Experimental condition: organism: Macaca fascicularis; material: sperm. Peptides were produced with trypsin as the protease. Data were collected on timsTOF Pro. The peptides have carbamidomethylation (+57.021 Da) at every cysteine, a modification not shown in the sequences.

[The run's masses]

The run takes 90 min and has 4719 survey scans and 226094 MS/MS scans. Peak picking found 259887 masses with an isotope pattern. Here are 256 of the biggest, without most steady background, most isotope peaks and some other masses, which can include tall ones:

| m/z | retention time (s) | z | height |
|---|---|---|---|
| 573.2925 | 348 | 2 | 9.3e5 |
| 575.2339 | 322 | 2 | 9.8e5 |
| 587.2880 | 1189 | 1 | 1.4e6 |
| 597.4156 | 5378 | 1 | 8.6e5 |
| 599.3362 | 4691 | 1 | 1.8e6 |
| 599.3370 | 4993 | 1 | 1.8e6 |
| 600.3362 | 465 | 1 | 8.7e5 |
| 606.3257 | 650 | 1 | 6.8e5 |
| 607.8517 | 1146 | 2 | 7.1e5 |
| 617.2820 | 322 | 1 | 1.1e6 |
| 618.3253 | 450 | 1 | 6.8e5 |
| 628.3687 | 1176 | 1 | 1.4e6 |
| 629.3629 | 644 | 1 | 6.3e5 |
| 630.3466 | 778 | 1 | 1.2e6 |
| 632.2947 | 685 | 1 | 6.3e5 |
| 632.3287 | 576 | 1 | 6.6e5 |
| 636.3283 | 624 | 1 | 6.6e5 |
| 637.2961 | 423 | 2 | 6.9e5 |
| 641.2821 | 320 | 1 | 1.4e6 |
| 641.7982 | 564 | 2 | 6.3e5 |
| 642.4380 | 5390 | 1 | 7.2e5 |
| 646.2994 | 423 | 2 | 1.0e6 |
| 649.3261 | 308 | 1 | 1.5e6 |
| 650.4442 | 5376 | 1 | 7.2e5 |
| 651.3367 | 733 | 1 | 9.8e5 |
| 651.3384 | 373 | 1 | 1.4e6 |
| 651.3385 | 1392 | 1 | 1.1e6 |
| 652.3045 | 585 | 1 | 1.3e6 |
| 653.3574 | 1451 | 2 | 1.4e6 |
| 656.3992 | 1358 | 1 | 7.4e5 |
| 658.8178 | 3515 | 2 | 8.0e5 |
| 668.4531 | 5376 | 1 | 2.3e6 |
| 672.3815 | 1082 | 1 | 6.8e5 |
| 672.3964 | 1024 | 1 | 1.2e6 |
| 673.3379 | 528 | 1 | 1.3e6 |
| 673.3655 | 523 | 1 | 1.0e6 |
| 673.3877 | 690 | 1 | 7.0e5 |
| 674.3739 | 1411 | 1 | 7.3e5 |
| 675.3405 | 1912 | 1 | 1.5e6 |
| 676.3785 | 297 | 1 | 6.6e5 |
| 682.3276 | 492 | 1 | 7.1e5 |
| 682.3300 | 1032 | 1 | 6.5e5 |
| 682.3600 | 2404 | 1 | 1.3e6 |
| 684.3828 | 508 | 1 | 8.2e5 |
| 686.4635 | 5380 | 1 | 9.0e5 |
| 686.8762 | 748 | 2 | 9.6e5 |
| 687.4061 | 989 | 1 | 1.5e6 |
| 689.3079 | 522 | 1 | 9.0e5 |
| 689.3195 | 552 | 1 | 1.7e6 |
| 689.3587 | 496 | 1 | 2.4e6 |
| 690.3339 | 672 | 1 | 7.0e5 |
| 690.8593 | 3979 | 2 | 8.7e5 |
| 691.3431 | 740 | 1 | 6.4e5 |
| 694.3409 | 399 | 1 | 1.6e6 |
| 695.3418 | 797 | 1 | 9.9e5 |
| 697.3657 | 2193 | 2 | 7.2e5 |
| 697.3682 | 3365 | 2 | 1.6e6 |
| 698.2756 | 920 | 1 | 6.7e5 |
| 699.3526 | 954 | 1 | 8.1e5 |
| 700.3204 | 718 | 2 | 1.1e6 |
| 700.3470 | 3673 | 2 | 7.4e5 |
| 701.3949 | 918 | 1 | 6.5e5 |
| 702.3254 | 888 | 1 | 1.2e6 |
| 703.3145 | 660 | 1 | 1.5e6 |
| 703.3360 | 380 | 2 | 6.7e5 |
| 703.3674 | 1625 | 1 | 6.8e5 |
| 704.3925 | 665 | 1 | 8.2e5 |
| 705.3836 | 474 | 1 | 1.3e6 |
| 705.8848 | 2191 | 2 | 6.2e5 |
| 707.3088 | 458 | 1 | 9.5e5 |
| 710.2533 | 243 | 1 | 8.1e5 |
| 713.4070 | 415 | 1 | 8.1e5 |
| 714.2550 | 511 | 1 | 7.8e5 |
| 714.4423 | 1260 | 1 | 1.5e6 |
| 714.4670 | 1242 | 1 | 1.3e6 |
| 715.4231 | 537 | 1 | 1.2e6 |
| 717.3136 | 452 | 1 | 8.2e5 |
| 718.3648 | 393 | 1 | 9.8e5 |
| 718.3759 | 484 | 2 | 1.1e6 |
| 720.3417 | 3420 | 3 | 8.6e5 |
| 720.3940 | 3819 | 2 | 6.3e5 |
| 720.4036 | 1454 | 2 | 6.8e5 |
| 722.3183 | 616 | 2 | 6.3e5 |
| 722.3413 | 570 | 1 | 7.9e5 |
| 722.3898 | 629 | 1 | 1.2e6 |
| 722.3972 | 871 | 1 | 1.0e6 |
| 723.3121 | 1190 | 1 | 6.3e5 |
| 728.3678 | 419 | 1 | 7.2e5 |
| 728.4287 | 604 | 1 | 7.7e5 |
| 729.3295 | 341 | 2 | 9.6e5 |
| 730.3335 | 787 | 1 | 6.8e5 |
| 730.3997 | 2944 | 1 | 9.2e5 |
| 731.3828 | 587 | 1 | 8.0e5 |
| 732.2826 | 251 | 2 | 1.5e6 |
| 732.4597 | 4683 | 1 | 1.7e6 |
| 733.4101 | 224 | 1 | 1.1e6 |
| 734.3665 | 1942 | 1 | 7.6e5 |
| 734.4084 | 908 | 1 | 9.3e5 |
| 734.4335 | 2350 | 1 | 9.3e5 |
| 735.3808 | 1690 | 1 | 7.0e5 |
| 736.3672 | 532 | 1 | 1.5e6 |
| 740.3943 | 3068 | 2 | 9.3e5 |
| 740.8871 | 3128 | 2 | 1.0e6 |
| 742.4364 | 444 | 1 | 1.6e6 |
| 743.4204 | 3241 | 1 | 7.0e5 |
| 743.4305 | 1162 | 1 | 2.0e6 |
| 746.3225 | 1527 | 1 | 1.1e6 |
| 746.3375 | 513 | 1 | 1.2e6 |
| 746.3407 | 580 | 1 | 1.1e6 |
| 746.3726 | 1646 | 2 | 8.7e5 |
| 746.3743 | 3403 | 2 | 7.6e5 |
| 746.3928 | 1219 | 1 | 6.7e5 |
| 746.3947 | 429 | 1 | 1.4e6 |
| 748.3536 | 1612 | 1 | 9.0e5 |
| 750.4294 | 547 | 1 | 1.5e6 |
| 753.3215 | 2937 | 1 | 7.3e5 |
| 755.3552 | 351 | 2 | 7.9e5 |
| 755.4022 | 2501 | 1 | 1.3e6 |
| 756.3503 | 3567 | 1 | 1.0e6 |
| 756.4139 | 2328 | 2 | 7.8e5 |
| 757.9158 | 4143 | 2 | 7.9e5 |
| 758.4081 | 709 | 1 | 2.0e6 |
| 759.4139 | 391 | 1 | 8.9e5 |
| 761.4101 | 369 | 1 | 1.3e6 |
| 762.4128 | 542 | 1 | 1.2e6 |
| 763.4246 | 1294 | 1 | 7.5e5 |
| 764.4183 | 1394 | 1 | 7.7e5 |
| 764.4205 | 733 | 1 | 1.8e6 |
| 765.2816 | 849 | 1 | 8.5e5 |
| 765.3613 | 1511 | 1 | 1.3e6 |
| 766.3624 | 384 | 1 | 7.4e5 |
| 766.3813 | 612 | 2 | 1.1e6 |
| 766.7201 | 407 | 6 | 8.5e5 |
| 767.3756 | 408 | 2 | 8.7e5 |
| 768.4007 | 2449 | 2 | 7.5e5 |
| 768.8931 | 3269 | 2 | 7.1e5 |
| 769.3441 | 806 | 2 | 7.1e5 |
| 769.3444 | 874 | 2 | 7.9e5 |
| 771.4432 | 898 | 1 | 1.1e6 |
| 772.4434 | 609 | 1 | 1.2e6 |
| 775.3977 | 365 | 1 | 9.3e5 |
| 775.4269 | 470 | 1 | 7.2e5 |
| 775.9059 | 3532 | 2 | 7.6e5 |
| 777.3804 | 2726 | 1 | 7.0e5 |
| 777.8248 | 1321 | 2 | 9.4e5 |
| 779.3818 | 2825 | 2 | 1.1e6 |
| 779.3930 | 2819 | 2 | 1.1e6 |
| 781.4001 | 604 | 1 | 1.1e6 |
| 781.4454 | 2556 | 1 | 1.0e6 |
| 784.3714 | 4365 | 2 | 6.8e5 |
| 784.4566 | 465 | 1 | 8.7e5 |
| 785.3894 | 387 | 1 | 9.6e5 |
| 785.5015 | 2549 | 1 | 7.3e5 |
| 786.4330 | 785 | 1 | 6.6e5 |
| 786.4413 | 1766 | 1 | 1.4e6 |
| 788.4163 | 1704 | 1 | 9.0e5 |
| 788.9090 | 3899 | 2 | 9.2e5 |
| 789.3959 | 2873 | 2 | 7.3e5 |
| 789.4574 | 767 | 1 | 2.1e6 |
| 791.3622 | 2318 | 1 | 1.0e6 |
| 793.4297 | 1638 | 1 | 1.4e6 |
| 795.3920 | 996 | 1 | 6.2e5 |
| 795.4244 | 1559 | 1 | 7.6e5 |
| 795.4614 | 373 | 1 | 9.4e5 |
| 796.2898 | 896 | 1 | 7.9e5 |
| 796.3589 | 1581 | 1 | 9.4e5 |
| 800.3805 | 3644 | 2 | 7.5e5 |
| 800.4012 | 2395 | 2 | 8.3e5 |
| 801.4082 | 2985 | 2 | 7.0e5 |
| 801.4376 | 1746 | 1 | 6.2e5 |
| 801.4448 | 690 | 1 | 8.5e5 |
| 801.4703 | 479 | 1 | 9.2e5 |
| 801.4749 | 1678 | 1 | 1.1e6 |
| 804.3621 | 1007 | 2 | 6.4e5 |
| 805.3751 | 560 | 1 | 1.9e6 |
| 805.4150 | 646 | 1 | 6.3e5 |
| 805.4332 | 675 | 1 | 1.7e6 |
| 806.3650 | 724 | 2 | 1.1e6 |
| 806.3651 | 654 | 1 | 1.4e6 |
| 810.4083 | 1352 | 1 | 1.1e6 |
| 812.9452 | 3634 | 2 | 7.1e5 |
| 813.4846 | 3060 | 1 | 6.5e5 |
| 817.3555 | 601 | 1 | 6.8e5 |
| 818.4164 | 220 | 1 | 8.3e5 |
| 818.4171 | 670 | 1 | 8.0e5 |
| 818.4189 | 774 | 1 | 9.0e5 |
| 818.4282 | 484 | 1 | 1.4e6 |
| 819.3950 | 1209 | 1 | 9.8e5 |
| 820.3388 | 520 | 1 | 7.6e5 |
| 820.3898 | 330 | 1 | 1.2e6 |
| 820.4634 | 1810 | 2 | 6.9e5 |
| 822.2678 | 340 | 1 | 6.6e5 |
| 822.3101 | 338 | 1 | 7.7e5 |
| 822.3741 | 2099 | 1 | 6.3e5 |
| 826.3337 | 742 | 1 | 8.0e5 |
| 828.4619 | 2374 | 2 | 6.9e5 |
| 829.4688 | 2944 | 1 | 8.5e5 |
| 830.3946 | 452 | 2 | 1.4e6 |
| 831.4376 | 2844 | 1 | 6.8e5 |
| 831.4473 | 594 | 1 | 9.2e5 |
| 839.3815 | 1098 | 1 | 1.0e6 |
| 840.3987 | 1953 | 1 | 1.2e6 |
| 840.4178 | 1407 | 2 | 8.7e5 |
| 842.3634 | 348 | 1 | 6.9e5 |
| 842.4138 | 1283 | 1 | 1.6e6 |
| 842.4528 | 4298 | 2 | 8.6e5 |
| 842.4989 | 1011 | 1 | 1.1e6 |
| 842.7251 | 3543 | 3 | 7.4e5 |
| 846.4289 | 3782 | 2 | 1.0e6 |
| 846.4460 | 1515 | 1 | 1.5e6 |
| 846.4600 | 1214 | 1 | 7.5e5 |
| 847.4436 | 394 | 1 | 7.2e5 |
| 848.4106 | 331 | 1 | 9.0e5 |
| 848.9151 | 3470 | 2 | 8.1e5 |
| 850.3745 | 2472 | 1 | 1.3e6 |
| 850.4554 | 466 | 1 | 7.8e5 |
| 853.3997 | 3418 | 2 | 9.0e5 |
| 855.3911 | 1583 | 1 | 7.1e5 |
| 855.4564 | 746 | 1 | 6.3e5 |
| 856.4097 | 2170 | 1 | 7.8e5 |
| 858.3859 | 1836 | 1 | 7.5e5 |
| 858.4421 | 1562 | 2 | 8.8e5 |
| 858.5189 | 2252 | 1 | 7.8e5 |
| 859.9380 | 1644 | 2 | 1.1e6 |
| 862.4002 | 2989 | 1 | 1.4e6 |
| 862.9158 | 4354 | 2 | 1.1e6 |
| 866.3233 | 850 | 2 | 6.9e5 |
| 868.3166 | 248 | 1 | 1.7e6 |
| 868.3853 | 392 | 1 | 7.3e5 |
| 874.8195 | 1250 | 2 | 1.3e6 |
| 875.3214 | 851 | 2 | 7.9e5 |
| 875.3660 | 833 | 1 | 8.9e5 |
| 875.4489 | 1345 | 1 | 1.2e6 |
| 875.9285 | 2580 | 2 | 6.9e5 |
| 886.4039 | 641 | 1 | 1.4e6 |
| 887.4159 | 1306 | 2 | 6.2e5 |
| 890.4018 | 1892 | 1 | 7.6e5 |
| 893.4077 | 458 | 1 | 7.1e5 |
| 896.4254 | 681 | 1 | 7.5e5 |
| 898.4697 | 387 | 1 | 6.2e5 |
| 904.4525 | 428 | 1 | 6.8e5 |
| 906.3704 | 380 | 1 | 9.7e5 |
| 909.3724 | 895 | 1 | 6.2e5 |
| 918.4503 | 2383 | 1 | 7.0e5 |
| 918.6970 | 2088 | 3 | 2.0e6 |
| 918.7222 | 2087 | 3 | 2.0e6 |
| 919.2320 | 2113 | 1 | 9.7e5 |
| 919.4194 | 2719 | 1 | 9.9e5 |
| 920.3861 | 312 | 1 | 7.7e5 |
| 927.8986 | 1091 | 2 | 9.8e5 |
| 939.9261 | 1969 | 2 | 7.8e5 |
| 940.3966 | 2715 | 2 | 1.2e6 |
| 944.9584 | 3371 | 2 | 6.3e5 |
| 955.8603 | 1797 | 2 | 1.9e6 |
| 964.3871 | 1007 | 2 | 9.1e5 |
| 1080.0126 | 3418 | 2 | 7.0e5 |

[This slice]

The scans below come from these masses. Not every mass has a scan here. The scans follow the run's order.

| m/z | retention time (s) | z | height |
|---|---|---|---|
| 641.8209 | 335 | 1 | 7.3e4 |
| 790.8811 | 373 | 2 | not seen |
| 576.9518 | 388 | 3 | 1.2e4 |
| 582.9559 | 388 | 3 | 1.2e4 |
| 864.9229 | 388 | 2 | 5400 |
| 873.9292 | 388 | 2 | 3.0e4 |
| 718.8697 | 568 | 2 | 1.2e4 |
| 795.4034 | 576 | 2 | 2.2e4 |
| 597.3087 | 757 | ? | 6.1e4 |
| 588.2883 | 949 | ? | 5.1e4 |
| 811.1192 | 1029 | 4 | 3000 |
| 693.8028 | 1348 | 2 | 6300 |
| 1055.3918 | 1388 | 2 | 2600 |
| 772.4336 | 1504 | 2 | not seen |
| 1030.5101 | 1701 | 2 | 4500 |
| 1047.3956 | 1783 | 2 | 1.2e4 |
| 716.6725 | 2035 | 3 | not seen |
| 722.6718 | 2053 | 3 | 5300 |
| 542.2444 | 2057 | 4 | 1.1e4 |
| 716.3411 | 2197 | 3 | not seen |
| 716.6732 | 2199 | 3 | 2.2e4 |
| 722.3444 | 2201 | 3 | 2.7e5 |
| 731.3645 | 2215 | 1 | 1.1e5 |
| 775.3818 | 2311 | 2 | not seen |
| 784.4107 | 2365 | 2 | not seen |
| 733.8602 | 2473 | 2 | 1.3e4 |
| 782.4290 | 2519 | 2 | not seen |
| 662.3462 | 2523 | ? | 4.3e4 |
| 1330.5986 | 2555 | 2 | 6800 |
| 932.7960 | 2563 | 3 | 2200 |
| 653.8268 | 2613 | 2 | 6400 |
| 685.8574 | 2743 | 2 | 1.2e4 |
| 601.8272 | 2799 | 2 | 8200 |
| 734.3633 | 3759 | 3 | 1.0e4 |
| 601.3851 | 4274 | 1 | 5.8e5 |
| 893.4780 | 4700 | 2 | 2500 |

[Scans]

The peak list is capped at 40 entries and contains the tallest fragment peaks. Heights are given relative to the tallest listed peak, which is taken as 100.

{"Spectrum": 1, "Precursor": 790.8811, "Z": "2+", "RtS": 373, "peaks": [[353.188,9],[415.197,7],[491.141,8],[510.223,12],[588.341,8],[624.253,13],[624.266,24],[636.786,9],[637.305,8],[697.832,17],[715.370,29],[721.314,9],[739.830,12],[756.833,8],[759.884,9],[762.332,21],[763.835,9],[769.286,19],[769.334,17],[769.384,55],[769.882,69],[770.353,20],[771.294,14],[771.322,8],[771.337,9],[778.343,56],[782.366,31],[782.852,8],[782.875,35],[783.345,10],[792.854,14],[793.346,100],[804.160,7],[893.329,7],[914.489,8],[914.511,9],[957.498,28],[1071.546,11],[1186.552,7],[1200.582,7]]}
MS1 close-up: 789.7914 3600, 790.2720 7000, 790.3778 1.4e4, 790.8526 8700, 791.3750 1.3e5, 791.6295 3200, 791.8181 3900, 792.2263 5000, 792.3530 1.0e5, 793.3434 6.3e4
Fragment assignments: y4 at 588.34 | y8 at 957.50 | y9 at 1071.55 | y10 at 1200.58 | y12++ at 697.83 | b5 at 510.22 | b6 at 624.27 | b7 at 721.31 | b8 at 778.34 | parent-NH3++ at 782.37
Suggested sequence: SVGHENPGSQELK[Carbamyl]R 85%; something else 15%

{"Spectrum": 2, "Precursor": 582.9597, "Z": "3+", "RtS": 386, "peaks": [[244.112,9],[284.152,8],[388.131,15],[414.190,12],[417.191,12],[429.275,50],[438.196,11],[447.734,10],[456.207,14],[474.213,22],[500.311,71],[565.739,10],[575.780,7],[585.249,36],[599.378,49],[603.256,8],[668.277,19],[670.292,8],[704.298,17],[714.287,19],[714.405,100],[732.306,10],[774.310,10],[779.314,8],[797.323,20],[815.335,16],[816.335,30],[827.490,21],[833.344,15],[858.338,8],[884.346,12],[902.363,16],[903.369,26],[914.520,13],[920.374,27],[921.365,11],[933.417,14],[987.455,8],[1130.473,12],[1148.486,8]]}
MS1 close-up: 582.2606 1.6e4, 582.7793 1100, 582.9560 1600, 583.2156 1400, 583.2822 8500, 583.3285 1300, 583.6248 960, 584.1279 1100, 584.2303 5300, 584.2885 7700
Fragment assignments: y4 at 429.28 | y5 at 500.31 | y6 at 599.38 | y7 at 714.41 | y8 at 827.49 | y9 at 914.52 | b4 at 474.21 | b5 at 603.26 | b7 at 833.34 | b8 at 920.37 | b10 at 1148.49 | b4-H2O at 456.21 | b5-H2O at 585.25 | b6-H2O at 714.29 | b7-H2O at 815.34 | b8-H2O at 902.36 | b10-H2O at 1130.47 | b10-H2O++ at 565.74 | int EEE at 388.13 | int TSID at 417.19
Suggested sequence: ESKEEETSIDVAGKPK 99%

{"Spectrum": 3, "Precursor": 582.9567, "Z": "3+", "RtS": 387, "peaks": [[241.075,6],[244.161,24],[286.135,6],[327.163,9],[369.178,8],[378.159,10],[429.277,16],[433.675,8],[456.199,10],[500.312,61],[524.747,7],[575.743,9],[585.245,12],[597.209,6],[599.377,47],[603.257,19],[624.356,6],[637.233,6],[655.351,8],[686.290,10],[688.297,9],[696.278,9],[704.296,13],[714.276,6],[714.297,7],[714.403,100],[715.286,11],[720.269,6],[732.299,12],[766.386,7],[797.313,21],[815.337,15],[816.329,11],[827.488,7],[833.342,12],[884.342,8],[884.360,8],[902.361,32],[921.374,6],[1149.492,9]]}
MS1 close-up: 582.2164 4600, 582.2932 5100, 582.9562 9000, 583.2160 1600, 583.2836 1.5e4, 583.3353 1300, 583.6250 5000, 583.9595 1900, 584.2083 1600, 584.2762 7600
Same precursor as scan 2 and at about the same time. Shared peaks include scan 2's b5, b7, y4, y5, y6, y7 and y8.
Fragment assignments: y2 at 244.16 | y4 at 429.28 | y5 at 500.31 | y6 at 599.38 | y7 at 714.40 | y8 at 827.49 | b5 at 603.26 | b6 at 732.30 | b7 at 833.34 | b13++ at 688.30 | b3-H2O at 327.16 | b4-H2O at 456.20 | b5-H2O at 585.25 | b6-H2O at 714.30 | b7-H2O at 815.34 | b7-NH3 at 816.33 | b8-H2O at 902.36 | a6 at 704.30 | int DVA at 286.14
Suggested sequence: ESKEEETSIDVAGKPK 99%

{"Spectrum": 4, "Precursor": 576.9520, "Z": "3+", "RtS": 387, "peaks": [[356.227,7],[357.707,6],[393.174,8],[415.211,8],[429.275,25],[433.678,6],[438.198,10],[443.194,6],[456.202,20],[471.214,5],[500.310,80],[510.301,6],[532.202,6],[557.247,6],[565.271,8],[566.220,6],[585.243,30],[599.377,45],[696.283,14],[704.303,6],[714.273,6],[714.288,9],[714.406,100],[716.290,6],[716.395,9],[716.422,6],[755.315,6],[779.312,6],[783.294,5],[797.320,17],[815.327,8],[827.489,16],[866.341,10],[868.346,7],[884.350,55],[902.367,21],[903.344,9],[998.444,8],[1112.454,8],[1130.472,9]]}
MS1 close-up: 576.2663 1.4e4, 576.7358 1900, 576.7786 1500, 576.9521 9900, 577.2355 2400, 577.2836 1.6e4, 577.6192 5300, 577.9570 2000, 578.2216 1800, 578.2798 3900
Compared with scan 3, this peptide measures about 18.01 Da lighter. The peaks in common include scan 3's y4, y5, y6, y7 and y8. Shifted by that mass: scan 3's b5 to 585.24, b6 to 714.29, b7 to 815.33.
Fragment assignments: y4 at 429.28 | y5 at 500.31 | y6 at 599.38 | y7 at 714.41 | y7++ at 357.71 | y8 at 827.49 | b4 at 456.20 | b5 at 585.24 | b6 at 714.29 | b7 at 815.33 | b8 at 902.37 | b10 at 1130.47 | b4-H2O at 438.20 | b6-H2O at 696.28 | b7-H2O at 797.32 | b8-H2O at 884.35 | b10-H2O at 1112.45 | a5 at 557.25 | int VAGK at 356.23 | int SIDV at 415.21
Suggested sequence: [Glu->pyro-Glu]-ESKEEETSIDVAGKPK 65%; something else 35%

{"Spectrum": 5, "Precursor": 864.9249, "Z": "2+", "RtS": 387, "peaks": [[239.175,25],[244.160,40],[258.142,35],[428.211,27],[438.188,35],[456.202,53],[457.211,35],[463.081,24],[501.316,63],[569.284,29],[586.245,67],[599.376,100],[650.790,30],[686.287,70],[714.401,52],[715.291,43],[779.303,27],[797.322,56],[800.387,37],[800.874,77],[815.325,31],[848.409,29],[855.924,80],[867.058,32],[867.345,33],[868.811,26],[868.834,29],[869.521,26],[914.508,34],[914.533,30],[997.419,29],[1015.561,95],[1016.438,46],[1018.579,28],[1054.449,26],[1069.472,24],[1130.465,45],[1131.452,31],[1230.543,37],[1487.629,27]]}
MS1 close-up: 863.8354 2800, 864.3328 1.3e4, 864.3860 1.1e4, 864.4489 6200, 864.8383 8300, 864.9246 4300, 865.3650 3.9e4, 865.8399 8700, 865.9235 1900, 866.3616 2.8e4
Fragment assignments: no ion series assigned
Suggested sequence: unidentified

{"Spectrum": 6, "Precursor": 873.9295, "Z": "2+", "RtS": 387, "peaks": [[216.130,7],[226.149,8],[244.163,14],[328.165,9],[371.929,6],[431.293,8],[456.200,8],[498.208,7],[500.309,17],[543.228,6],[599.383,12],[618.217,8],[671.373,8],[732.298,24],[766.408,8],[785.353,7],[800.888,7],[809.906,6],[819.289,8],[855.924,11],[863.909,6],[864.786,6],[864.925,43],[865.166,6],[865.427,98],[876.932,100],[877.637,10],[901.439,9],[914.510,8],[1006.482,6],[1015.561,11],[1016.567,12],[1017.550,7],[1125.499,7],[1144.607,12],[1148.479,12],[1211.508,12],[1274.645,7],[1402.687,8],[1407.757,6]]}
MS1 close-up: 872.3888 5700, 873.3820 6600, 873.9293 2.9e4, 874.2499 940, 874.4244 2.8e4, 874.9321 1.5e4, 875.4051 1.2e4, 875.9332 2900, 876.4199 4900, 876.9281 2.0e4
The same neutral mass as scan 3, in a different charge state and at about the same time. The peaks in common include that scan's b6, y2, y5 and y6.
Fragment assignments: y2 at 244.16 | y5 at 500.31 | y6 at 599.38 | y9 at 914.51 | y10 at 1015.56 | y11 at 1144.61 | y13 at 1402.69 | b6 at 732.30 | b10 at 1148.48 | b15++ at 800.89 | b4-H2O at 456.20 | parent-H2O++ at 864.93 | parent-NH3++ at 865.43 | int SK at 216.13 | y10 13C at 1016.57
Suggested sequence: ESKEEETSIDVAGKPK 90%

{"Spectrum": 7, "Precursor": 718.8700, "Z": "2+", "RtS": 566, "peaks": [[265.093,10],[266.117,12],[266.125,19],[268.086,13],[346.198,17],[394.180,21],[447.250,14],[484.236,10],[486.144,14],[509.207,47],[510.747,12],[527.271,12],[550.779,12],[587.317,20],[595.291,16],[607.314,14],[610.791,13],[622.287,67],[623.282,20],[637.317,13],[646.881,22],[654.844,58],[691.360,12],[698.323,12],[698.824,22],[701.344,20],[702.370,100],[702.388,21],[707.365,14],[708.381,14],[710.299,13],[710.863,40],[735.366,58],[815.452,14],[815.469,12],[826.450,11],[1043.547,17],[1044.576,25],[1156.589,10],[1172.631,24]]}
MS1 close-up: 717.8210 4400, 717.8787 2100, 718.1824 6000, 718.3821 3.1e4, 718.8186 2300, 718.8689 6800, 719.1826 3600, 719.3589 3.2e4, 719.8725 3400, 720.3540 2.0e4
Fragment assignments: y5 at 447.25 | y8 at 702.37 | y9 at 815.47 | y13++ at 654.84 | b3 at 266.13 | b4 at 394.18 | b5 at 509.21 | b6 at 622.29 | b7 at 735.37 | y7-H2O at 587.32 | b14-NH3++ at 637.32
Suggested sequence: GAHQN[Deamidated]IIPASTGAAK 99%

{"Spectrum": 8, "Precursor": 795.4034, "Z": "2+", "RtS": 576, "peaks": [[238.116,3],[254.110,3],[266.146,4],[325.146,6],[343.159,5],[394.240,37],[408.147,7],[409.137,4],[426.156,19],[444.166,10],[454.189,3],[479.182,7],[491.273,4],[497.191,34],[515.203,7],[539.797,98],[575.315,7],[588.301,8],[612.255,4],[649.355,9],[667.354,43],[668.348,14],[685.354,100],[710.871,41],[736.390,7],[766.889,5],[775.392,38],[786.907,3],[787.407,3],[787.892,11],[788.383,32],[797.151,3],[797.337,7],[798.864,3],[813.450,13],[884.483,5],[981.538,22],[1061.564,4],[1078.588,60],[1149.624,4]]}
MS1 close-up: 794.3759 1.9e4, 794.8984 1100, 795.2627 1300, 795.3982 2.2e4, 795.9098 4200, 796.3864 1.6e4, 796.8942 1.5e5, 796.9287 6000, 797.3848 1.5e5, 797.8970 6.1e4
Fragment assignments: y9 at 1061.56 | b6 at 685.35 | b9 at 981.54 | b9++ at 491.27 | b10 at 1078.59 | b10++ at 539.80 | b11-H2O++ at 588.30 | parent-NH3++ at 786.91 | parent-NH3++ 13C at 787.41
Suggested sequence: NGNSRRPKAPDSYK 90%

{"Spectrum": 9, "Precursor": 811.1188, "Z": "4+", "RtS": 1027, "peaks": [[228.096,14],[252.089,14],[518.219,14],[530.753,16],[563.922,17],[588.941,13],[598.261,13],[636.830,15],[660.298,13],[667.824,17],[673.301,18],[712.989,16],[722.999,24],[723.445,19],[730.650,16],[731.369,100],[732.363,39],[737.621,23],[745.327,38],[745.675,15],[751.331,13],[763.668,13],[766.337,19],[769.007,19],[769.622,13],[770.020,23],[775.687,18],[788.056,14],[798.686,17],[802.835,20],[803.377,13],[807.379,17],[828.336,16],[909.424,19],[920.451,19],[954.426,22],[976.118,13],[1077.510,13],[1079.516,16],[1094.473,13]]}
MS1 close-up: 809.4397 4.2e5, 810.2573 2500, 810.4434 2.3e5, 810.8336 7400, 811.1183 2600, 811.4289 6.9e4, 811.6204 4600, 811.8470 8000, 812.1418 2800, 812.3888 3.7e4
Fragment assignments: y6 at 731.37 | y10 at 1077.51 | y12++ at 667.82 | y25+++ at 909.42 | b15+++ at 563.92 | b17++ at 954.43 | b20+++ at 751.33 | y10-NH3++ at 530.75
Suggested sequence: YHSQSTQVQAHPHSTAFQESASTPETWAK 60%; something else 40%

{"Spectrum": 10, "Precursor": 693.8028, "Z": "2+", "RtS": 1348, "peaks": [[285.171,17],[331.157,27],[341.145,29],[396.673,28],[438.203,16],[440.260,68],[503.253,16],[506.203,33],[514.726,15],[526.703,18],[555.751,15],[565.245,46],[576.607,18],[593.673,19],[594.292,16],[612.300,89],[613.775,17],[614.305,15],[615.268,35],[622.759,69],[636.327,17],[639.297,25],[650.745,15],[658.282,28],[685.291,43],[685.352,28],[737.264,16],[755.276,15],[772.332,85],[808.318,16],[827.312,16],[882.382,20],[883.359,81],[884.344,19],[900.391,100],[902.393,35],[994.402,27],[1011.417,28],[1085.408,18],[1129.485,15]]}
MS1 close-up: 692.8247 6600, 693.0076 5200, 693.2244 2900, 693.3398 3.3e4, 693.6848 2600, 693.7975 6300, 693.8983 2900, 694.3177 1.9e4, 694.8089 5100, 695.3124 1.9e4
Fragment assignments: y4 at 440.26 | y6 at 612.30 | y7 at 772.33 | y8 at 900.39 | y9++ at 514.73 | y10 at 1129.49 | y10++ at 565.25 | y11++ at 622.76 | y12++ at 658.28 | b6 at 615.27 | y6-H2O at 594.29 | y8-H2O at 882.38 | y8-NH3 at 883.36 | y9-NH3 at 1011.42 | b4-H2O at 341.15 | b11-H2O at 1085.41 | parent-NH3++ at 685.29
Suggested sequence: AADTQQCGDGVHK 99%

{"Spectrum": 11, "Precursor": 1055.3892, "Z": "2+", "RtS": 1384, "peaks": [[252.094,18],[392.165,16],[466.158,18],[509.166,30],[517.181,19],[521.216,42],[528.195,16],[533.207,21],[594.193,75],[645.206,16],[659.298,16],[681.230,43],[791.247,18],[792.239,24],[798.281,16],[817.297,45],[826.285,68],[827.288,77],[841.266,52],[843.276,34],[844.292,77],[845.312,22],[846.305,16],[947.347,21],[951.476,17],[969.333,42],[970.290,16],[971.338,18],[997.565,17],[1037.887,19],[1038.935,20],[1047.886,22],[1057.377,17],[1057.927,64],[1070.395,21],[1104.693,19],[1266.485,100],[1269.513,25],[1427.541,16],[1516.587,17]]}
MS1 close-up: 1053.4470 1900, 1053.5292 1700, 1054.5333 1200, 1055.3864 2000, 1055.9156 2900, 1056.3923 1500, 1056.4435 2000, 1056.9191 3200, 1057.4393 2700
Fragment assignments: y3 at 392.17 | y6 at 841.27 | y7 at 969.33 | y10 at 1266.49 | y12 at 1516.59 | y15++ at 947.35 | b5 at 594.19 | b6 at 681.23 | b7 at 844.29 | b11 at 1269.51 | b7-H2O at 826.29
Suggested sequence: DTTM[Oxidation]ESYPSLQCCEGCR 99%

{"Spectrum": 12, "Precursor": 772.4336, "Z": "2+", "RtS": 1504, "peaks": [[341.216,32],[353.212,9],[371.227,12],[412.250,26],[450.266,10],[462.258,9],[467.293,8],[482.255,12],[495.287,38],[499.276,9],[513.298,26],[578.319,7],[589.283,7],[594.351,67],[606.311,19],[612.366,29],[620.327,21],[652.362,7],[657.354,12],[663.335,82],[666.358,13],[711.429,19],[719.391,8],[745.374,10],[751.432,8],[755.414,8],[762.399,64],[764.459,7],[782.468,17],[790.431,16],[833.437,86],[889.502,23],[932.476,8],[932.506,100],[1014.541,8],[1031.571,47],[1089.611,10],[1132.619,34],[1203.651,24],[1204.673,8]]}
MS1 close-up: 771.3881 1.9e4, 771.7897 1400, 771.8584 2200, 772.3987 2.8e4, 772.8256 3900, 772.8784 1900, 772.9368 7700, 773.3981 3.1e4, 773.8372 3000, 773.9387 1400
Fragment assignments: y4 at 462.26 | y6 at 606.31 | y7 at 663.34 | y8 at 762.40 | y9 at 833.44 | y10 at 932.51 | y11 at 1031.57 | y12 at 1132.62 | y13 at 1203.65 | y14++ at 666.36 | b3 at 341.22 | b4 at 412.25 | b5 at 513.30 | b6 at 612.37 | b7 at 711.43 | b8 at 782.47 | y6-NH3 at 589.28 | y8-NH3 at 745.37 | y11-NH3 at 1014.54 | y14-H2O++ at 657.35 | b5-H2O at 495.29 | b6-H2O at 594.35 | b8-H2O at 764.46 | int ATVV at 371.23
Suggested sequence: VLQATVVAVGSGSK[Carbamyl]GK 85%; something else 15%

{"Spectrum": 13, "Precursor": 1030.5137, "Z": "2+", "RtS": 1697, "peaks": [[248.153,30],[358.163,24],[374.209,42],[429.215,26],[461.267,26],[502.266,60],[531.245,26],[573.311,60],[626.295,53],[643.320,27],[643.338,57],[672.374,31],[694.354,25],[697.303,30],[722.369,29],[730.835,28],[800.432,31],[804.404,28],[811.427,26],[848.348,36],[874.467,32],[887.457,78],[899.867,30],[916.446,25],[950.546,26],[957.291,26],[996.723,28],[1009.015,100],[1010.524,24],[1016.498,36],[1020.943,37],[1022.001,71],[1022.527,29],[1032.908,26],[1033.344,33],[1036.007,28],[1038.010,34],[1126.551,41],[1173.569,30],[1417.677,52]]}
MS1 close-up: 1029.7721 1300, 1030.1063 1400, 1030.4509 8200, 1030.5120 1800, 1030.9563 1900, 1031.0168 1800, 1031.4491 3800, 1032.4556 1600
Fragment assignments: y3 at 374.21 | y4 at 502.27 | y5 at 573.31 | y6 at 672.37 | y7 at 800.43 | y8 at 887.46 | y9 at 1016.50 | y13 at 1417.68 | b6 at 643.34 | b9 at 916.45 | b11 at 1173.57 | y10-H2O at 1126.55 | parent-NH3++ at 1022.00
Suggested sequence: TAK[Carbamyl]DALSSVQESQVAQQAR 20%; [Carbamyl]-TAKDALSSVQESQVAQQAR 10%; something else 70%

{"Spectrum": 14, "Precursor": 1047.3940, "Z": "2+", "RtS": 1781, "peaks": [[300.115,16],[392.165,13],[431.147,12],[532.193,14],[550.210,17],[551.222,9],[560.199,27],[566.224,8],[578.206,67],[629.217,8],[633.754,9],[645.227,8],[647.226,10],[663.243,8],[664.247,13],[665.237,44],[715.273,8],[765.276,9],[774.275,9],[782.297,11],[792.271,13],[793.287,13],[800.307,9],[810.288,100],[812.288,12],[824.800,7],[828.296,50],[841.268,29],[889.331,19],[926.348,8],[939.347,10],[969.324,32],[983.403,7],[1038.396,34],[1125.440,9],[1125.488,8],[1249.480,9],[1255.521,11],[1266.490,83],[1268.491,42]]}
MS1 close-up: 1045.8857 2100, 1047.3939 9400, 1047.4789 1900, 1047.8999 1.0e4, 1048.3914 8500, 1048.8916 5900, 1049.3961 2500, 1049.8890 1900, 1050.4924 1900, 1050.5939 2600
Compared with scan 11, this peptide measures about 15.99 Da lighter. Recurring here: that scan's y3, y6, y7 and y10. Moved by the same mass, divided by the ion's charge: that scan's b5 to 578.21, b6 to 665.24, b7 to 828.30, y15++ to 939.35.
Fragment assignments: y3 at 392.17 | y6 at 841.27 | y7 at 969.32 | y10 at 1266.49 | y10++ at 633.75 | y11++ at 715.27 | y15++ at 939.35 | b5 at 578.21 | b6 at 665.24 | b7 at 828.30 | y10-NH3 at 1249.48 | b3-H2O at 300.12 | b4-H2O at 431.15 | b5-H2O at 560.20 | b6-H2O at 647.23 | b7-H2O at 810.29 | a5 at 550.21 | a7 at 800.31 | parent-H2O++ at 1038.40
Suggested sequence: DTTMESYPSLQCCEGCR 90%

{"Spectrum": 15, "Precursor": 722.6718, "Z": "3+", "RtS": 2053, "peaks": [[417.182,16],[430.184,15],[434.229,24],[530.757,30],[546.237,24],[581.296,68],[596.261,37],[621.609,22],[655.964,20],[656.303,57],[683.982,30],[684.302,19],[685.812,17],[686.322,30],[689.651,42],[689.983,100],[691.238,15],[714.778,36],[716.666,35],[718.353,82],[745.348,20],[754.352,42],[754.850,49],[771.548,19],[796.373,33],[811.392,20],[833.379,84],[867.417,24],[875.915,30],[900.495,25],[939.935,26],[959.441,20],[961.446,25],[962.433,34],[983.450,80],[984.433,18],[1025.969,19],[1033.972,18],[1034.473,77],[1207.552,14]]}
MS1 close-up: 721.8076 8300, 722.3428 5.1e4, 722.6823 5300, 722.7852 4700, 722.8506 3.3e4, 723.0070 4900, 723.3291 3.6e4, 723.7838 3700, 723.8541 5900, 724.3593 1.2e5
Fragment assignments: y4 at 434.23 | y5 at 581.30 | y6 at 718.35 | y7 at 833.38 | y8 at 961.45 | y9++ at 530.76 | y10 at 1207.55 | y11++ at 685.81 | y12++ at 754.35 | y15++ at 939.94 | y16++ at 983.45 | y16+++ at 655.96 | y17++ at 1033.97 | y17+++ at 689.65 | b5 at 546.24 | b7 at 796.37 | b8 at 959.44 | y12-H2O++ at 745.35 | parent-H2O+++ at 716.67 | y17+++ 13C at 689.98 | y12++ 13C at 754.85
Suggested sequence: VTSEELHYFVQN[Deamidated]HFTSAR 98%

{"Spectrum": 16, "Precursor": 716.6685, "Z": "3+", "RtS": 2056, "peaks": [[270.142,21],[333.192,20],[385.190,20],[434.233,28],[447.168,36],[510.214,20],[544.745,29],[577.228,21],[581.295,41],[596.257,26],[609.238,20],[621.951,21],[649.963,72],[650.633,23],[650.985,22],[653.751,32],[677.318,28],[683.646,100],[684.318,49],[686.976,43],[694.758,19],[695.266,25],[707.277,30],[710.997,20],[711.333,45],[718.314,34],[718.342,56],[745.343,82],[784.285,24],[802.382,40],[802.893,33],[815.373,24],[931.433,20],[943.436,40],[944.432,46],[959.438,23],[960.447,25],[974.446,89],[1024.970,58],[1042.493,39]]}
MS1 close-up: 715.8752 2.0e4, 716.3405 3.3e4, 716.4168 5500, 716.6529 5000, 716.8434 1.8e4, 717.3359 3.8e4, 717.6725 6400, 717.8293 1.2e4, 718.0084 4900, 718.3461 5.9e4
Against scan 15, this peptide measures about 18.01 Da lighter. The peaks in common include that scan's b8, y4 and y5. Moved by the same mass, divided by the ion's charge: scan 15's y7 to 815.37, y8 to 943.44, y12++ to 745.34, y16++ to 974.45, y16+++ to 649.96.
Fragment assignments: y3 at 333.19 | y4 at 434.23 | y5 at 581.30 | y7 at 815.37 | y8 at 943.44 | y9 at 1042.49 | y12++ at 745.34 | y16++ at 974.45 | y16+++ at 649.96 | y17++ at 1024.97 | y17+++ at 683.65 | b8 at 959.44 | b3-H2O at 270.14 | b9-H2O++ at 544.75 | parent-NH3+++ at 711.00 | int TSEE at 447.17 | parent-NH3+++ 13C at 711.33 | y8 13C at 944.43 | b8 13C at 960.45
Suggested sequence: VTSEELHYFVQN[Ammonia-loss]HFTSAR 65%; VTSEELHYFVQ[Ammonia-loss]NHFTSAR 10%; something else 25%

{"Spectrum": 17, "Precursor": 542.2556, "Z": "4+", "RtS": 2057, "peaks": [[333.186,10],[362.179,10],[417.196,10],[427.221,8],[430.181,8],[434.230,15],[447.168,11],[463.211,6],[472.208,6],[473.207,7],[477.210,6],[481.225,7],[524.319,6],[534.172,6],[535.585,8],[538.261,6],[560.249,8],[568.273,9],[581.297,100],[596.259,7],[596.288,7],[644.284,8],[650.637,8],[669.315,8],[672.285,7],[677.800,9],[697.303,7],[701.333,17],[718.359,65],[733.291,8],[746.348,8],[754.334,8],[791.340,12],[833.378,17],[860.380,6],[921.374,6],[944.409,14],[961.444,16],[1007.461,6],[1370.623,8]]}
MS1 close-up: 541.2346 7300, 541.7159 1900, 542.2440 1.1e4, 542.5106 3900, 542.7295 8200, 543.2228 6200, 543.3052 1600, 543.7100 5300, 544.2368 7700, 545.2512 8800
The same neutral mass as scan 15, in a different charge state and at about the same time. The peaks in common include that scan's y4, y5, y6, y7 and y8.
Fragment assignments: y3 at 333.19 | y4 at 434.23 | y5 at 581.30 | y6 at 718.36 | y7 at 833.38 | y8 at 961.44 | y8++ at 481.23 | y11 at 1370.62 | b4 at 417.20 | y6-NH3 at 701.33 | y8-NH3 at 944.41 | int TSEE at 447.17 | int YFVQ at 538.26
Suggested sequence: VTSEELHYFVQN[Deamidated]HFTSAR 90%

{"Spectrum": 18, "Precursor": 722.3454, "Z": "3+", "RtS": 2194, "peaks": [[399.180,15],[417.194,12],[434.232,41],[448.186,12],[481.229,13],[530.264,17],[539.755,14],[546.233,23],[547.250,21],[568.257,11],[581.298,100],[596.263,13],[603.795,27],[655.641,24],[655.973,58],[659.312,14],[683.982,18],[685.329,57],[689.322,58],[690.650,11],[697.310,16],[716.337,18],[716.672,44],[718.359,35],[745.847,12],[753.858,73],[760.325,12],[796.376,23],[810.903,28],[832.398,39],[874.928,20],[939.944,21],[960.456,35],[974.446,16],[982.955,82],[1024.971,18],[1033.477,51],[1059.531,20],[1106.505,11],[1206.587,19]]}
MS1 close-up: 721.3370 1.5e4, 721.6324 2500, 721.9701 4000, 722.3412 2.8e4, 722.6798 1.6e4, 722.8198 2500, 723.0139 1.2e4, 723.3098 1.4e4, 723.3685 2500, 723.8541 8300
Compared with scan 17, the neutral mass is about 0.98 Da lighter. The peaks in common include scan 17's b4, y4, y5 and y6. Shifted by that mass: that scan's y7 to 832.40, y8 to 960.46.
Fragment assignments: y4 at 434.23 | y5 at 581.30 | y6 at 718.36 | y7 at 832.40 | y8 at 960.46 | y9 at 1059.53 | y9++ at 530.26 | y10 at 1206.59 | y10++ at 603.80 | y11++ at 685.33 | y12++ at 753.86 | y14++ at 874.93 | y16++ at 982.96 | y16+++ at 655.64 | y17++ at 1033.48 | y17+++ at 689.32 | b4 at 417.19 | b5 at 546.23 | b6 at 659.31 | b7 at 796.38 | b9 at 1106.51 | y16-NH3++ at 974.45 | y17-NH3++ at 1024.97 | b4-H2O at 399.18 | parent-H2O+++ at 716.34 | parent-NH3+++ at 716.67
Suggested sequence: VTSEELHYFVQNHFTSAR 99%

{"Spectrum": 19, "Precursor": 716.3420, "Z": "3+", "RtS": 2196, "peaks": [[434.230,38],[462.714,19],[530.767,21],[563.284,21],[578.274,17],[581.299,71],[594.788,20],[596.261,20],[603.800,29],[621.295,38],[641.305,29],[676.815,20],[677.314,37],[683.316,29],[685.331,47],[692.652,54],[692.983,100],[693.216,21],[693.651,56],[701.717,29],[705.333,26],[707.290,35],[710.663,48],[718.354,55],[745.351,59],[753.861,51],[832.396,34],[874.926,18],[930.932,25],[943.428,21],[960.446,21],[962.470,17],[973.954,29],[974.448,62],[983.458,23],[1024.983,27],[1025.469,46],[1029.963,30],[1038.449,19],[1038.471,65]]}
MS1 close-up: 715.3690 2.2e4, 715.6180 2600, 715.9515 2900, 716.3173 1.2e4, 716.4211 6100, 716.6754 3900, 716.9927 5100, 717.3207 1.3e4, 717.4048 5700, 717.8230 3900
Fragment assignments: y4 at 434.23 | y5 at 581.30 | y6 at 718.35 | y7 at 832.40 | y8 at 960.45 | y10++ at 603.80 | y11++ at 685.33 | y12++ at 753.86 | y14++ at 874.93 | y16++ at 973.95 | y17+++ at 683.32 | b6 at 641.31 | y5-H2O at 563.28 | y8-NH3 at 943.43 | y10-H2O++ at 594.79 | y11-NH3++ at 676.82 | y12-NH3++ at 745.35 | y15-NH3++ at 930.93 | parent-NH3+++ at 710.66 | y16++ 13C at 974.45
Suggested sequence: VTS[Dehydrated]EELHYFVQNHFTSAR 40%; VTSE[Dehydrated]ELHYFVQNHFTSAR 35%; VT[Dehydrated]SEELHYFVQNHFTSAR 5%; something else 20%

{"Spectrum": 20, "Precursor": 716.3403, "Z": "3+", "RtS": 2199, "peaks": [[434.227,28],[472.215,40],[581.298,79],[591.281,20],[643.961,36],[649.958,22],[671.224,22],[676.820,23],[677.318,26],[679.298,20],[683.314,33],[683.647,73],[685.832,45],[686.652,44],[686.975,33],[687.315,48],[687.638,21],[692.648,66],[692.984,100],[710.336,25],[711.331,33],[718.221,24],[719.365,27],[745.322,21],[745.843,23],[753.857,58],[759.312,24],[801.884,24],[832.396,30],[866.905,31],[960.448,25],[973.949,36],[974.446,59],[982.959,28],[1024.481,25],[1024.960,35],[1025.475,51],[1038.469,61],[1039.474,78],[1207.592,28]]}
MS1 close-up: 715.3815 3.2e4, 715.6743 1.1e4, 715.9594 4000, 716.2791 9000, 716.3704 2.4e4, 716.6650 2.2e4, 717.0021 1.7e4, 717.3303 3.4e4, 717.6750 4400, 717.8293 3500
Fragment assignments: y4 at 434.23 | y5 at 581.30 | y7 at 832.40 | y8 at 960.45 | y12++ at 753.86 | y16++ at 973.95 | y17++ at 1024.48 | y17+++ at 683.31 | y8-NH3++ at 472.22 | y11-NH3++ at 676.82 | y13-NH3++ at 801.88 | parent-H2O+++ at 710.34 | y11-NH3++ 13C at 677.32 | y17+++ 13C at 683.65 | y16++ 13C at 974.45
Suggested sequence: VTS[Dehydrated]EELHYFVQNHFTSAR 15%; VTSEE[Dehydrated]LHYFVQNHFTSAR 10%; VTSE[Dehydrated]ELHYFVQNHFTSAR 10%; something else 65%

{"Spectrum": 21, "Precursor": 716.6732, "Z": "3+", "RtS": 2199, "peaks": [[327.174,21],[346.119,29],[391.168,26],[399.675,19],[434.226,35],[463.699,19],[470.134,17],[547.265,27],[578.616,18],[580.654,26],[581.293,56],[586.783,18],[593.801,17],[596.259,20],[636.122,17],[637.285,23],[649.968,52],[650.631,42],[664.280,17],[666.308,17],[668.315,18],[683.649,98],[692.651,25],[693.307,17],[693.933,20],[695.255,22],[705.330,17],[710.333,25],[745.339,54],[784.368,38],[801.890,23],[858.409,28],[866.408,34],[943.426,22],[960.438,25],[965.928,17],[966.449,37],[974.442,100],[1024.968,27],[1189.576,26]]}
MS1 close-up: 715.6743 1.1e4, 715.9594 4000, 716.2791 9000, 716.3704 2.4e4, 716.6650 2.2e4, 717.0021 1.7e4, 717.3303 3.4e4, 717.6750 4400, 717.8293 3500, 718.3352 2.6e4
Fragment assignments: y4 at 434.23 | y5 at 581.29 | y8 at 943.43 | y10 at 1189.58 | y12++ at 745.34 | y13++ at 801.89 | y14++ at 866.41 | y16++ at 974.44 | y16+++ at 649.97 | y17++ at 1024.97 | y17+++ at 683.65 | b13++ at 784.37 | y7-NH3++ at 399.68 | y8-NH3++ at 463.70 | y10-NH3++ at 586.78 | y11-NH3++ at 668.32 | y16-NH3++ at 965.93 | int SEE at 346.12 | int HYFV at 547.27
Suggested sequence: VTSEELHYFVQN[Ammonia-loss]HFTSAR 25%; VTSEELHYFVQ[Ammonia-loss]NHFTSAR 15%; something else 60%

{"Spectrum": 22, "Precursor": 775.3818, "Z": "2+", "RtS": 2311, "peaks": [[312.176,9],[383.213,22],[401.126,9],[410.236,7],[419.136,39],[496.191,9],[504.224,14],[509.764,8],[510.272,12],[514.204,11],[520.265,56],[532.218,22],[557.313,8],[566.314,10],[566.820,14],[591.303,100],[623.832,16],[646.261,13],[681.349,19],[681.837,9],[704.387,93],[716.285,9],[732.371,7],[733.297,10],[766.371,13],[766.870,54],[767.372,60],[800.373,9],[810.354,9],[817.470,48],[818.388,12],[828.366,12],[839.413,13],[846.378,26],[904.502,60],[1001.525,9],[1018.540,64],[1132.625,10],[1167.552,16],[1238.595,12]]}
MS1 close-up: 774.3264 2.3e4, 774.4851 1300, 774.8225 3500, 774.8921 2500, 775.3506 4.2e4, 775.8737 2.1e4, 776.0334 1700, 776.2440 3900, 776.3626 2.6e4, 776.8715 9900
Fragment assignments: y2 at 312.18 | y3 at 383.21 | y4 at 520.27 | y5 at 591.30 | y6 at 704.39 | y7 at 817.47 | y8 at 904.50 | y9 at 1018.54 | y10++ at 566.31 | y11++ at 623.83 | y12++ at 681.35 | b4 at 419.14 | b5 at 532.22 | b6 at 646.26 | b7 at 733.30 | b8 at 846.38 | b11 at 1167.55 | b12 at 1238.60 | y9-NH3 at 1001.53 | y10-H2O++ at 557.31 | b4-H2O at 401.13 | b5-H2O at 514.20 | b8-H2O at 828.37 | a5 at 504.22 | parent-H2O++ at 766.37 | parent-NH3++ at 766.87 | y10++ 13C at 566.82 | parent-NH3++ 13C at 767.37
Suggested sequence: STDDLNSLIAHAHR 99%

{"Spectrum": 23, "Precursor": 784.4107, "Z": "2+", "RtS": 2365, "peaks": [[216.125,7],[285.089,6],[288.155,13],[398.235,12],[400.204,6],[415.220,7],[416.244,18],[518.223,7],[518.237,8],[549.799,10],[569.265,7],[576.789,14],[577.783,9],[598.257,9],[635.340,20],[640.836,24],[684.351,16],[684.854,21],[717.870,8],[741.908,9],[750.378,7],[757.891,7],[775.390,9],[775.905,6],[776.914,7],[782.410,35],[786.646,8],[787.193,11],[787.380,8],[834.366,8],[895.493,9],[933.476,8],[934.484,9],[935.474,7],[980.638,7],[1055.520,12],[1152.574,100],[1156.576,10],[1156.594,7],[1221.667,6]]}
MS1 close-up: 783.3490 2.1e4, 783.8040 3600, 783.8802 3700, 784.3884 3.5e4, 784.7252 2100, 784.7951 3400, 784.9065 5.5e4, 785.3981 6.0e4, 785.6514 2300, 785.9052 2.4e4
Fragment assignments: y5 at 635.34 | y6 at 782.41 | y7 at 895.49 | y8 at 1055.52 | y9 at 1152.57 | y9++ at 576.79 | y10++ at 640.84 | y11++ at 684.35 | b3 at 288.16 | b4 at 416.24 | b8 at 933.48 | b4-H2O at 398.24 | int PCIF at 518.24 | y11++ 13C at 684.85 | b8 13C at 934.48
Suggested sequence: SLSKPCIFPSIYR 99%

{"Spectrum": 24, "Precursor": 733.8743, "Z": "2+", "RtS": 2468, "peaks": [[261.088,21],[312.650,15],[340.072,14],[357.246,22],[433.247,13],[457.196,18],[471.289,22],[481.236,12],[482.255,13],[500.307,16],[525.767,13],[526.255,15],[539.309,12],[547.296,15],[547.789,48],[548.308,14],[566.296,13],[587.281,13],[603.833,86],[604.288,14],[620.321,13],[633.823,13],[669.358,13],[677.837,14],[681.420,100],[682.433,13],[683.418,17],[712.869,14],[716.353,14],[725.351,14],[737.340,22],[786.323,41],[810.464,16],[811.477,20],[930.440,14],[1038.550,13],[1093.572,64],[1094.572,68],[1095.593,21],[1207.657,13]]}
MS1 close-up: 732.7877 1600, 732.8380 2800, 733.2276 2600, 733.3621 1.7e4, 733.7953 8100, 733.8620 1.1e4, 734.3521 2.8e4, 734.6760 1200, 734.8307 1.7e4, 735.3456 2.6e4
Fragment assignments: y3 at 357.25 | y4 at 471.29 | y6 at 681.42 | y7 at 810.46 | y10 at 1093.57 | y10++ at 547.30 | y11++ at 603.83 | b2 at 261.09 | b7 at 786.32 | parent-NH3++ at 725.35 | y10 13C at 1094.57
Suggested sequence: MEIAT[Dehydrated]EEPLNPIK 55%; MEIATE[Dehydrated]EPLNPIK 30%

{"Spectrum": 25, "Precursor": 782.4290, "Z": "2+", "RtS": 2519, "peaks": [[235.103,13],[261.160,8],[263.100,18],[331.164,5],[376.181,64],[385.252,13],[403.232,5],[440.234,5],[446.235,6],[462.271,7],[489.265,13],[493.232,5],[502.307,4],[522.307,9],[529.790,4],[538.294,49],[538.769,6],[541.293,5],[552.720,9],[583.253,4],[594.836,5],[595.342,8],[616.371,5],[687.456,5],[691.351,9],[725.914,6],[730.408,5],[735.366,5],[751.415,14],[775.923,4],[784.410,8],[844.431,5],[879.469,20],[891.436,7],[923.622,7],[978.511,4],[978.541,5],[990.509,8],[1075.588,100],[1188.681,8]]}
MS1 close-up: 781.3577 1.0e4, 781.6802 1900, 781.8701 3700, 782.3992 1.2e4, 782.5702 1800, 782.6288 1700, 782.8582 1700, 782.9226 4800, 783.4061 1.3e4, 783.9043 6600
Fragment assignments: y3 at 385.25 | y4 at 522.31 | y6 at 751.42 | y7 at 879.47 | y7++ at 440.23 | y8 at 978.54 | y9 at 1075.59 | y9++ at 538.29 | y10 at 1188.68 | y10++ at 594.84 | b2 at 263.10 | b3 at 376.18 | b4 at 489.27 | y9-NH3++ at 529.79 | a2 at 235.10
Suggested sequence: DFLIPVQTQHPIR 99%

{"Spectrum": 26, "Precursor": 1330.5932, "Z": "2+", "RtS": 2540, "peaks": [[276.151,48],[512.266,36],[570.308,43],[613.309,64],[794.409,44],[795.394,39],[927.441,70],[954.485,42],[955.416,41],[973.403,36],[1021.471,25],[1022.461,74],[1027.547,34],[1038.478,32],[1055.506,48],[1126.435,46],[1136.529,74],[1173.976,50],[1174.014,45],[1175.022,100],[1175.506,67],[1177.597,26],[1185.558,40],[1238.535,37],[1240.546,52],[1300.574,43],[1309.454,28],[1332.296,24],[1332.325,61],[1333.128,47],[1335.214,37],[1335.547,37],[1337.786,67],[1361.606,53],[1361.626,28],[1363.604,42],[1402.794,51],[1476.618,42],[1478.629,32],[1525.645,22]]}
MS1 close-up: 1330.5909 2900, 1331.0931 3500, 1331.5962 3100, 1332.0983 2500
Fragment assignments: y2 at 276.15 | y6 at 794.41 | y8 at 1038.48 | y11 at 1361.63 | y12 at 1476.62 | y19++ at 1174.01 | y20++ at 1238.54 | b5 at 512.27 | b6 at 613.31 | b8 at 927.44 | b9 at 1055.51 | b13 at 1525.65
Suggested sequence: ALEPTTQWQEDPEPEDQNLYEK 90%

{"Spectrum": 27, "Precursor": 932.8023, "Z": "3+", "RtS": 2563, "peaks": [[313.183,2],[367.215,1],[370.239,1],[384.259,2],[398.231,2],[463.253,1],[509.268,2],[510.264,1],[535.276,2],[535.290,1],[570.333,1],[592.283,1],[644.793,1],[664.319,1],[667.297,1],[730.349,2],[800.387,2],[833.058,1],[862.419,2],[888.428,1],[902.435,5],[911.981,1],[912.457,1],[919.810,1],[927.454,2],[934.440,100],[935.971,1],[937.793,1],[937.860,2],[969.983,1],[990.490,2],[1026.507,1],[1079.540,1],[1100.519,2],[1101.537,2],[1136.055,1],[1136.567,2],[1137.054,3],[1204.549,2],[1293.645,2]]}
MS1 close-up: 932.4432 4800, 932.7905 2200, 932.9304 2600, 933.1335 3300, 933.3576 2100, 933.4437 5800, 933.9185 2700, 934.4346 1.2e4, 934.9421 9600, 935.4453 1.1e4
Fragment assignments: y8 at 927.45 | y9 at 1026.51 | y17++ at 990.49 | y20++ at 1136.06 | b5-NH3 at 509.27 | b8-NH3 at 800.39
Suggested sequence: VLAQNAGYDPQETLVK[Carbamyl]VQAEHVESK 30%; something else 70%

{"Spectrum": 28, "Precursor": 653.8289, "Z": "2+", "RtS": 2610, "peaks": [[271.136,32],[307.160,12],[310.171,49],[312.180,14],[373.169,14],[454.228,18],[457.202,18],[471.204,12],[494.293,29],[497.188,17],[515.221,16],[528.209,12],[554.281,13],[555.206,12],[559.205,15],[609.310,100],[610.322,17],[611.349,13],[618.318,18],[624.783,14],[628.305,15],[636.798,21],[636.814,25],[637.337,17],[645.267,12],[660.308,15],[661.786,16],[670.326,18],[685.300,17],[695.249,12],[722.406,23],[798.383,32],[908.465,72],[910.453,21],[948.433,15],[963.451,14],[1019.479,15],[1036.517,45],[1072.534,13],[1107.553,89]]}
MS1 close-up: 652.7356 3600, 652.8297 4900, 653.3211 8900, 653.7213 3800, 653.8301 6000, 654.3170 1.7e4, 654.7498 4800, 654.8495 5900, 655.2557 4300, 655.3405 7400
Fragment assignments: y2 at 310.17 | y4 at 494.29 | y6 at 722.41 | y8 at 908.47 | y9 at 1036.52 | y10 at 1107.55 | y10++ at 554.28 | y11++ at 618.32 | b3 at 271.14 | y9-NH3 at 1019.48 | y11-H2O++ at 609.31 | b5-NH3 at 497.19
Suggested sequence: AQAQDALDALYK 99%

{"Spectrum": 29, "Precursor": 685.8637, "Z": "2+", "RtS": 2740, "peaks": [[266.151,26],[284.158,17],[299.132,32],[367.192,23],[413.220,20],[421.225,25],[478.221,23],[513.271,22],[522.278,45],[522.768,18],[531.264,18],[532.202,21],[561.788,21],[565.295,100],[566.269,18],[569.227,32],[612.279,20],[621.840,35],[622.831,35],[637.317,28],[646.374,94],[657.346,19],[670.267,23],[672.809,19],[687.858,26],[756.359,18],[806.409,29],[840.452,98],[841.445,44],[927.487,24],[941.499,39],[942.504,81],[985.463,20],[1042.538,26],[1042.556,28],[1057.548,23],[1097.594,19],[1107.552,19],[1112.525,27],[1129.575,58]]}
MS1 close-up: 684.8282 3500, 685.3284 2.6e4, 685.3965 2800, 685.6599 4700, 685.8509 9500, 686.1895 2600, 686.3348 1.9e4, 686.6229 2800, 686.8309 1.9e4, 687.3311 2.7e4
Fragment assignments: y6 at 646.37 | y8 at 840.45 | y9 at 941.50 | y10 at 1042.56 | y11 at 1129.58 | y11++ at 565.30 | y12++ at 621.84 | y13++ at 657.35 | b6-H2O at 513.27
Suggested sequence: GAISTTGHGESILK 99%

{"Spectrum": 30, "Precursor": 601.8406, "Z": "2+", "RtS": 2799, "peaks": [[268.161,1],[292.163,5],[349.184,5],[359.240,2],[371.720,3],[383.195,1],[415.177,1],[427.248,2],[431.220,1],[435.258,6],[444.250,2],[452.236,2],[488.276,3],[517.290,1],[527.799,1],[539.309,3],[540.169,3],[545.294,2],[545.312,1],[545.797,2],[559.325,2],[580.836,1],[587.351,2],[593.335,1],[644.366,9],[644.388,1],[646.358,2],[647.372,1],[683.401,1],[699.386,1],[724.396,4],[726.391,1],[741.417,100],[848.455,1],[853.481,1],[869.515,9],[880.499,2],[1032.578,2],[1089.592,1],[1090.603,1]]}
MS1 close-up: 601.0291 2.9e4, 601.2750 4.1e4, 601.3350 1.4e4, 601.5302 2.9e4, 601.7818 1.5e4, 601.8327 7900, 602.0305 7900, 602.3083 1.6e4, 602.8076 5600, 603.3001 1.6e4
Fragment assignments: y3 at 359.24 | y4 at 488.28 | y5 at 587.35 | y6 at 644.37 | y7 at 741.42 | y8 at 869.52 | y8++ at 435.26 | y9 at 1032.58 | y10 at 1089.59 | y10++ at 545.31 | b5 at 559.33 | y7-NH3 at 724.40 | b4-H2O at 444.25 | parent-NH3++ at 593.34 | int YK at 292.16 | int GYK at 349.18 | y10 13C at 1090.60
Suggested sequence: LGYKPGVEAIR 99%

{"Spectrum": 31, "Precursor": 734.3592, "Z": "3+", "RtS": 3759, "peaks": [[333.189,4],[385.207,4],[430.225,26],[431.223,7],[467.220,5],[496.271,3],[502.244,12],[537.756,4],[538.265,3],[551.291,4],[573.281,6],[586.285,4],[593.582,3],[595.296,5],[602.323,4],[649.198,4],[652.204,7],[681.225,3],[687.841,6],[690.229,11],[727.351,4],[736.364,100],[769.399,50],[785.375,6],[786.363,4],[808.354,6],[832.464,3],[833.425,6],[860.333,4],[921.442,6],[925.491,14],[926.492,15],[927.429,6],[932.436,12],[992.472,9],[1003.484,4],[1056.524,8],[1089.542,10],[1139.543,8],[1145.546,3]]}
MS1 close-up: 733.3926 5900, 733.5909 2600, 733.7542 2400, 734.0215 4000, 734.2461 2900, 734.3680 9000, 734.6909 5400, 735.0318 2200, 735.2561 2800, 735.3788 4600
Fragment assignments: y4 at 430.23 | y7 at 769.40 | y7++ at 385.21 | y9 at 925.49 | y10 at 1056.52 | b6 at 586.29 | b8 at 785.38 | b9 at 932.44 | b10 at 1003.48 | b12 at 1145.55 | y9 13C at 926.49
Suggested sequence: LTDQGAAQFAAAMGVPEIPGEK 90%

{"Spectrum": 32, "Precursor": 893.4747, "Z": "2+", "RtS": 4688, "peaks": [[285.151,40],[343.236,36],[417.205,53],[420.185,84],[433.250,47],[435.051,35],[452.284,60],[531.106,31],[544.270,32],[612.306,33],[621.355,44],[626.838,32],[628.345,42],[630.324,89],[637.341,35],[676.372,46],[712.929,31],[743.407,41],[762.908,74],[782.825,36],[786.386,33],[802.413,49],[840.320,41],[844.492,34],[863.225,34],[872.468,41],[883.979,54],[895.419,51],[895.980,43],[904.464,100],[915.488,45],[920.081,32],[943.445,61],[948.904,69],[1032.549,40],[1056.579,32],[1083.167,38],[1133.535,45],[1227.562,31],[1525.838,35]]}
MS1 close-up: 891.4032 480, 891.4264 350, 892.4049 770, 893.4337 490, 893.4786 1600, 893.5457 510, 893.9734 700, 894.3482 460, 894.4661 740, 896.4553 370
Fragment assignments: no ion series assigned
Suggested sequence: no peptide assigned

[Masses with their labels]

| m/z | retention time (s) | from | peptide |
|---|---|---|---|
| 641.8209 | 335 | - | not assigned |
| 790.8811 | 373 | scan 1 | SVGHENPGSQELK[Carbamyl]R |
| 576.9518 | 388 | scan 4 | [Glu->pyro-Glu]-ESKEEETSIDVAGKPK (uncertain) |
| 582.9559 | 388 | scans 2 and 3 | ESKEEETSIDVAGKPK |
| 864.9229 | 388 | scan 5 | not assigned |
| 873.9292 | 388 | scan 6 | ESKEEETSIDVAGKPK |
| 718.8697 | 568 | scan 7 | GAHQN[Deamidated]IIPASTGAAK |
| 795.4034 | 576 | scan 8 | NGNSRRPKAPDSYK |
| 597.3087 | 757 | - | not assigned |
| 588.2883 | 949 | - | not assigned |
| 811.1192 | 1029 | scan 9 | YHSQSTQVQAHPHSTAFQESASTPETWAK (uncertain) |
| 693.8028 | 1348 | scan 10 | AADTQQCGDGVHK |
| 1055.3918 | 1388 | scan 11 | DTTM[Oxidation]ESYPSLQCCEGCR |
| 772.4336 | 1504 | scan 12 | VLQATVVAVGSGSK[Carbamyl]GK |
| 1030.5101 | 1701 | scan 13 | TAK[Carbamyl]DALSSVQESQVAQQAR (only a guess) |
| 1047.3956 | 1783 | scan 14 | DTTMESYPSLQCCEGCR |
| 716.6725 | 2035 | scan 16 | VTSEELHYFVQN[Ammonia-loss]HFTSAR (uncertain) |
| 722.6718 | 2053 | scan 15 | VTSEELHYFVQN[Deamidated]HFTSAR |
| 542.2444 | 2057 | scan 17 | VTSEELHYFVQN[Deamidated]HFTSAR |
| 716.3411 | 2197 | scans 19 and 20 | VTS[Dehydrated]EELHYFVQNHFTSAR (site uncertain) |
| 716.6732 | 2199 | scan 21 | VTSEELHYFVQN[Ammonia-loss]HFTSAR (only a guess) |
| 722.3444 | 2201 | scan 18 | VTSEELHYFVQNHFTSAR |
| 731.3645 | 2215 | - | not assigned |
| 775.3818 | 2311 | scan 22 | STDDLNSLIAHAHR |
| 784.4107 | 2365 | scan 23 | SLSKPCIFPSIYR |
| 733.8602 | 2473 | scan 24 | MEIAT[Dehydrated]EEPLNPIK (site uncertain) |
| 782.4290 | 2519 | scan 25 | DFLIPVQTQHPIR |
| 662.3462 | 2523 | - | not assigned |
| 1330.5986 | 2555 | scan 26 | ALEPTTQWQEDPEPEDQNLYEK |
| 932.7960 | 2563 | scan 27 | VLAQNAGYDPQETLVK[Carbamyl]VQAEHVESK (only a guess) |
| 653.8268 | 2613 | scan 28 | AQAQDALDALYK |
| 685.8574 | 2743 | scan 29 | GAISTTGHGESILK |
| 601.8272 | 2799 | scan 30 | LGYKPGVEAIR |
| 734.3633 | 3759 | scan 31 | LTDQGAAQFAAAMGVPEIPGEK |
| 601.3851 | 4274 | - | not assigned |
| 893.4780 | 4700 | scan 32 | not assigned |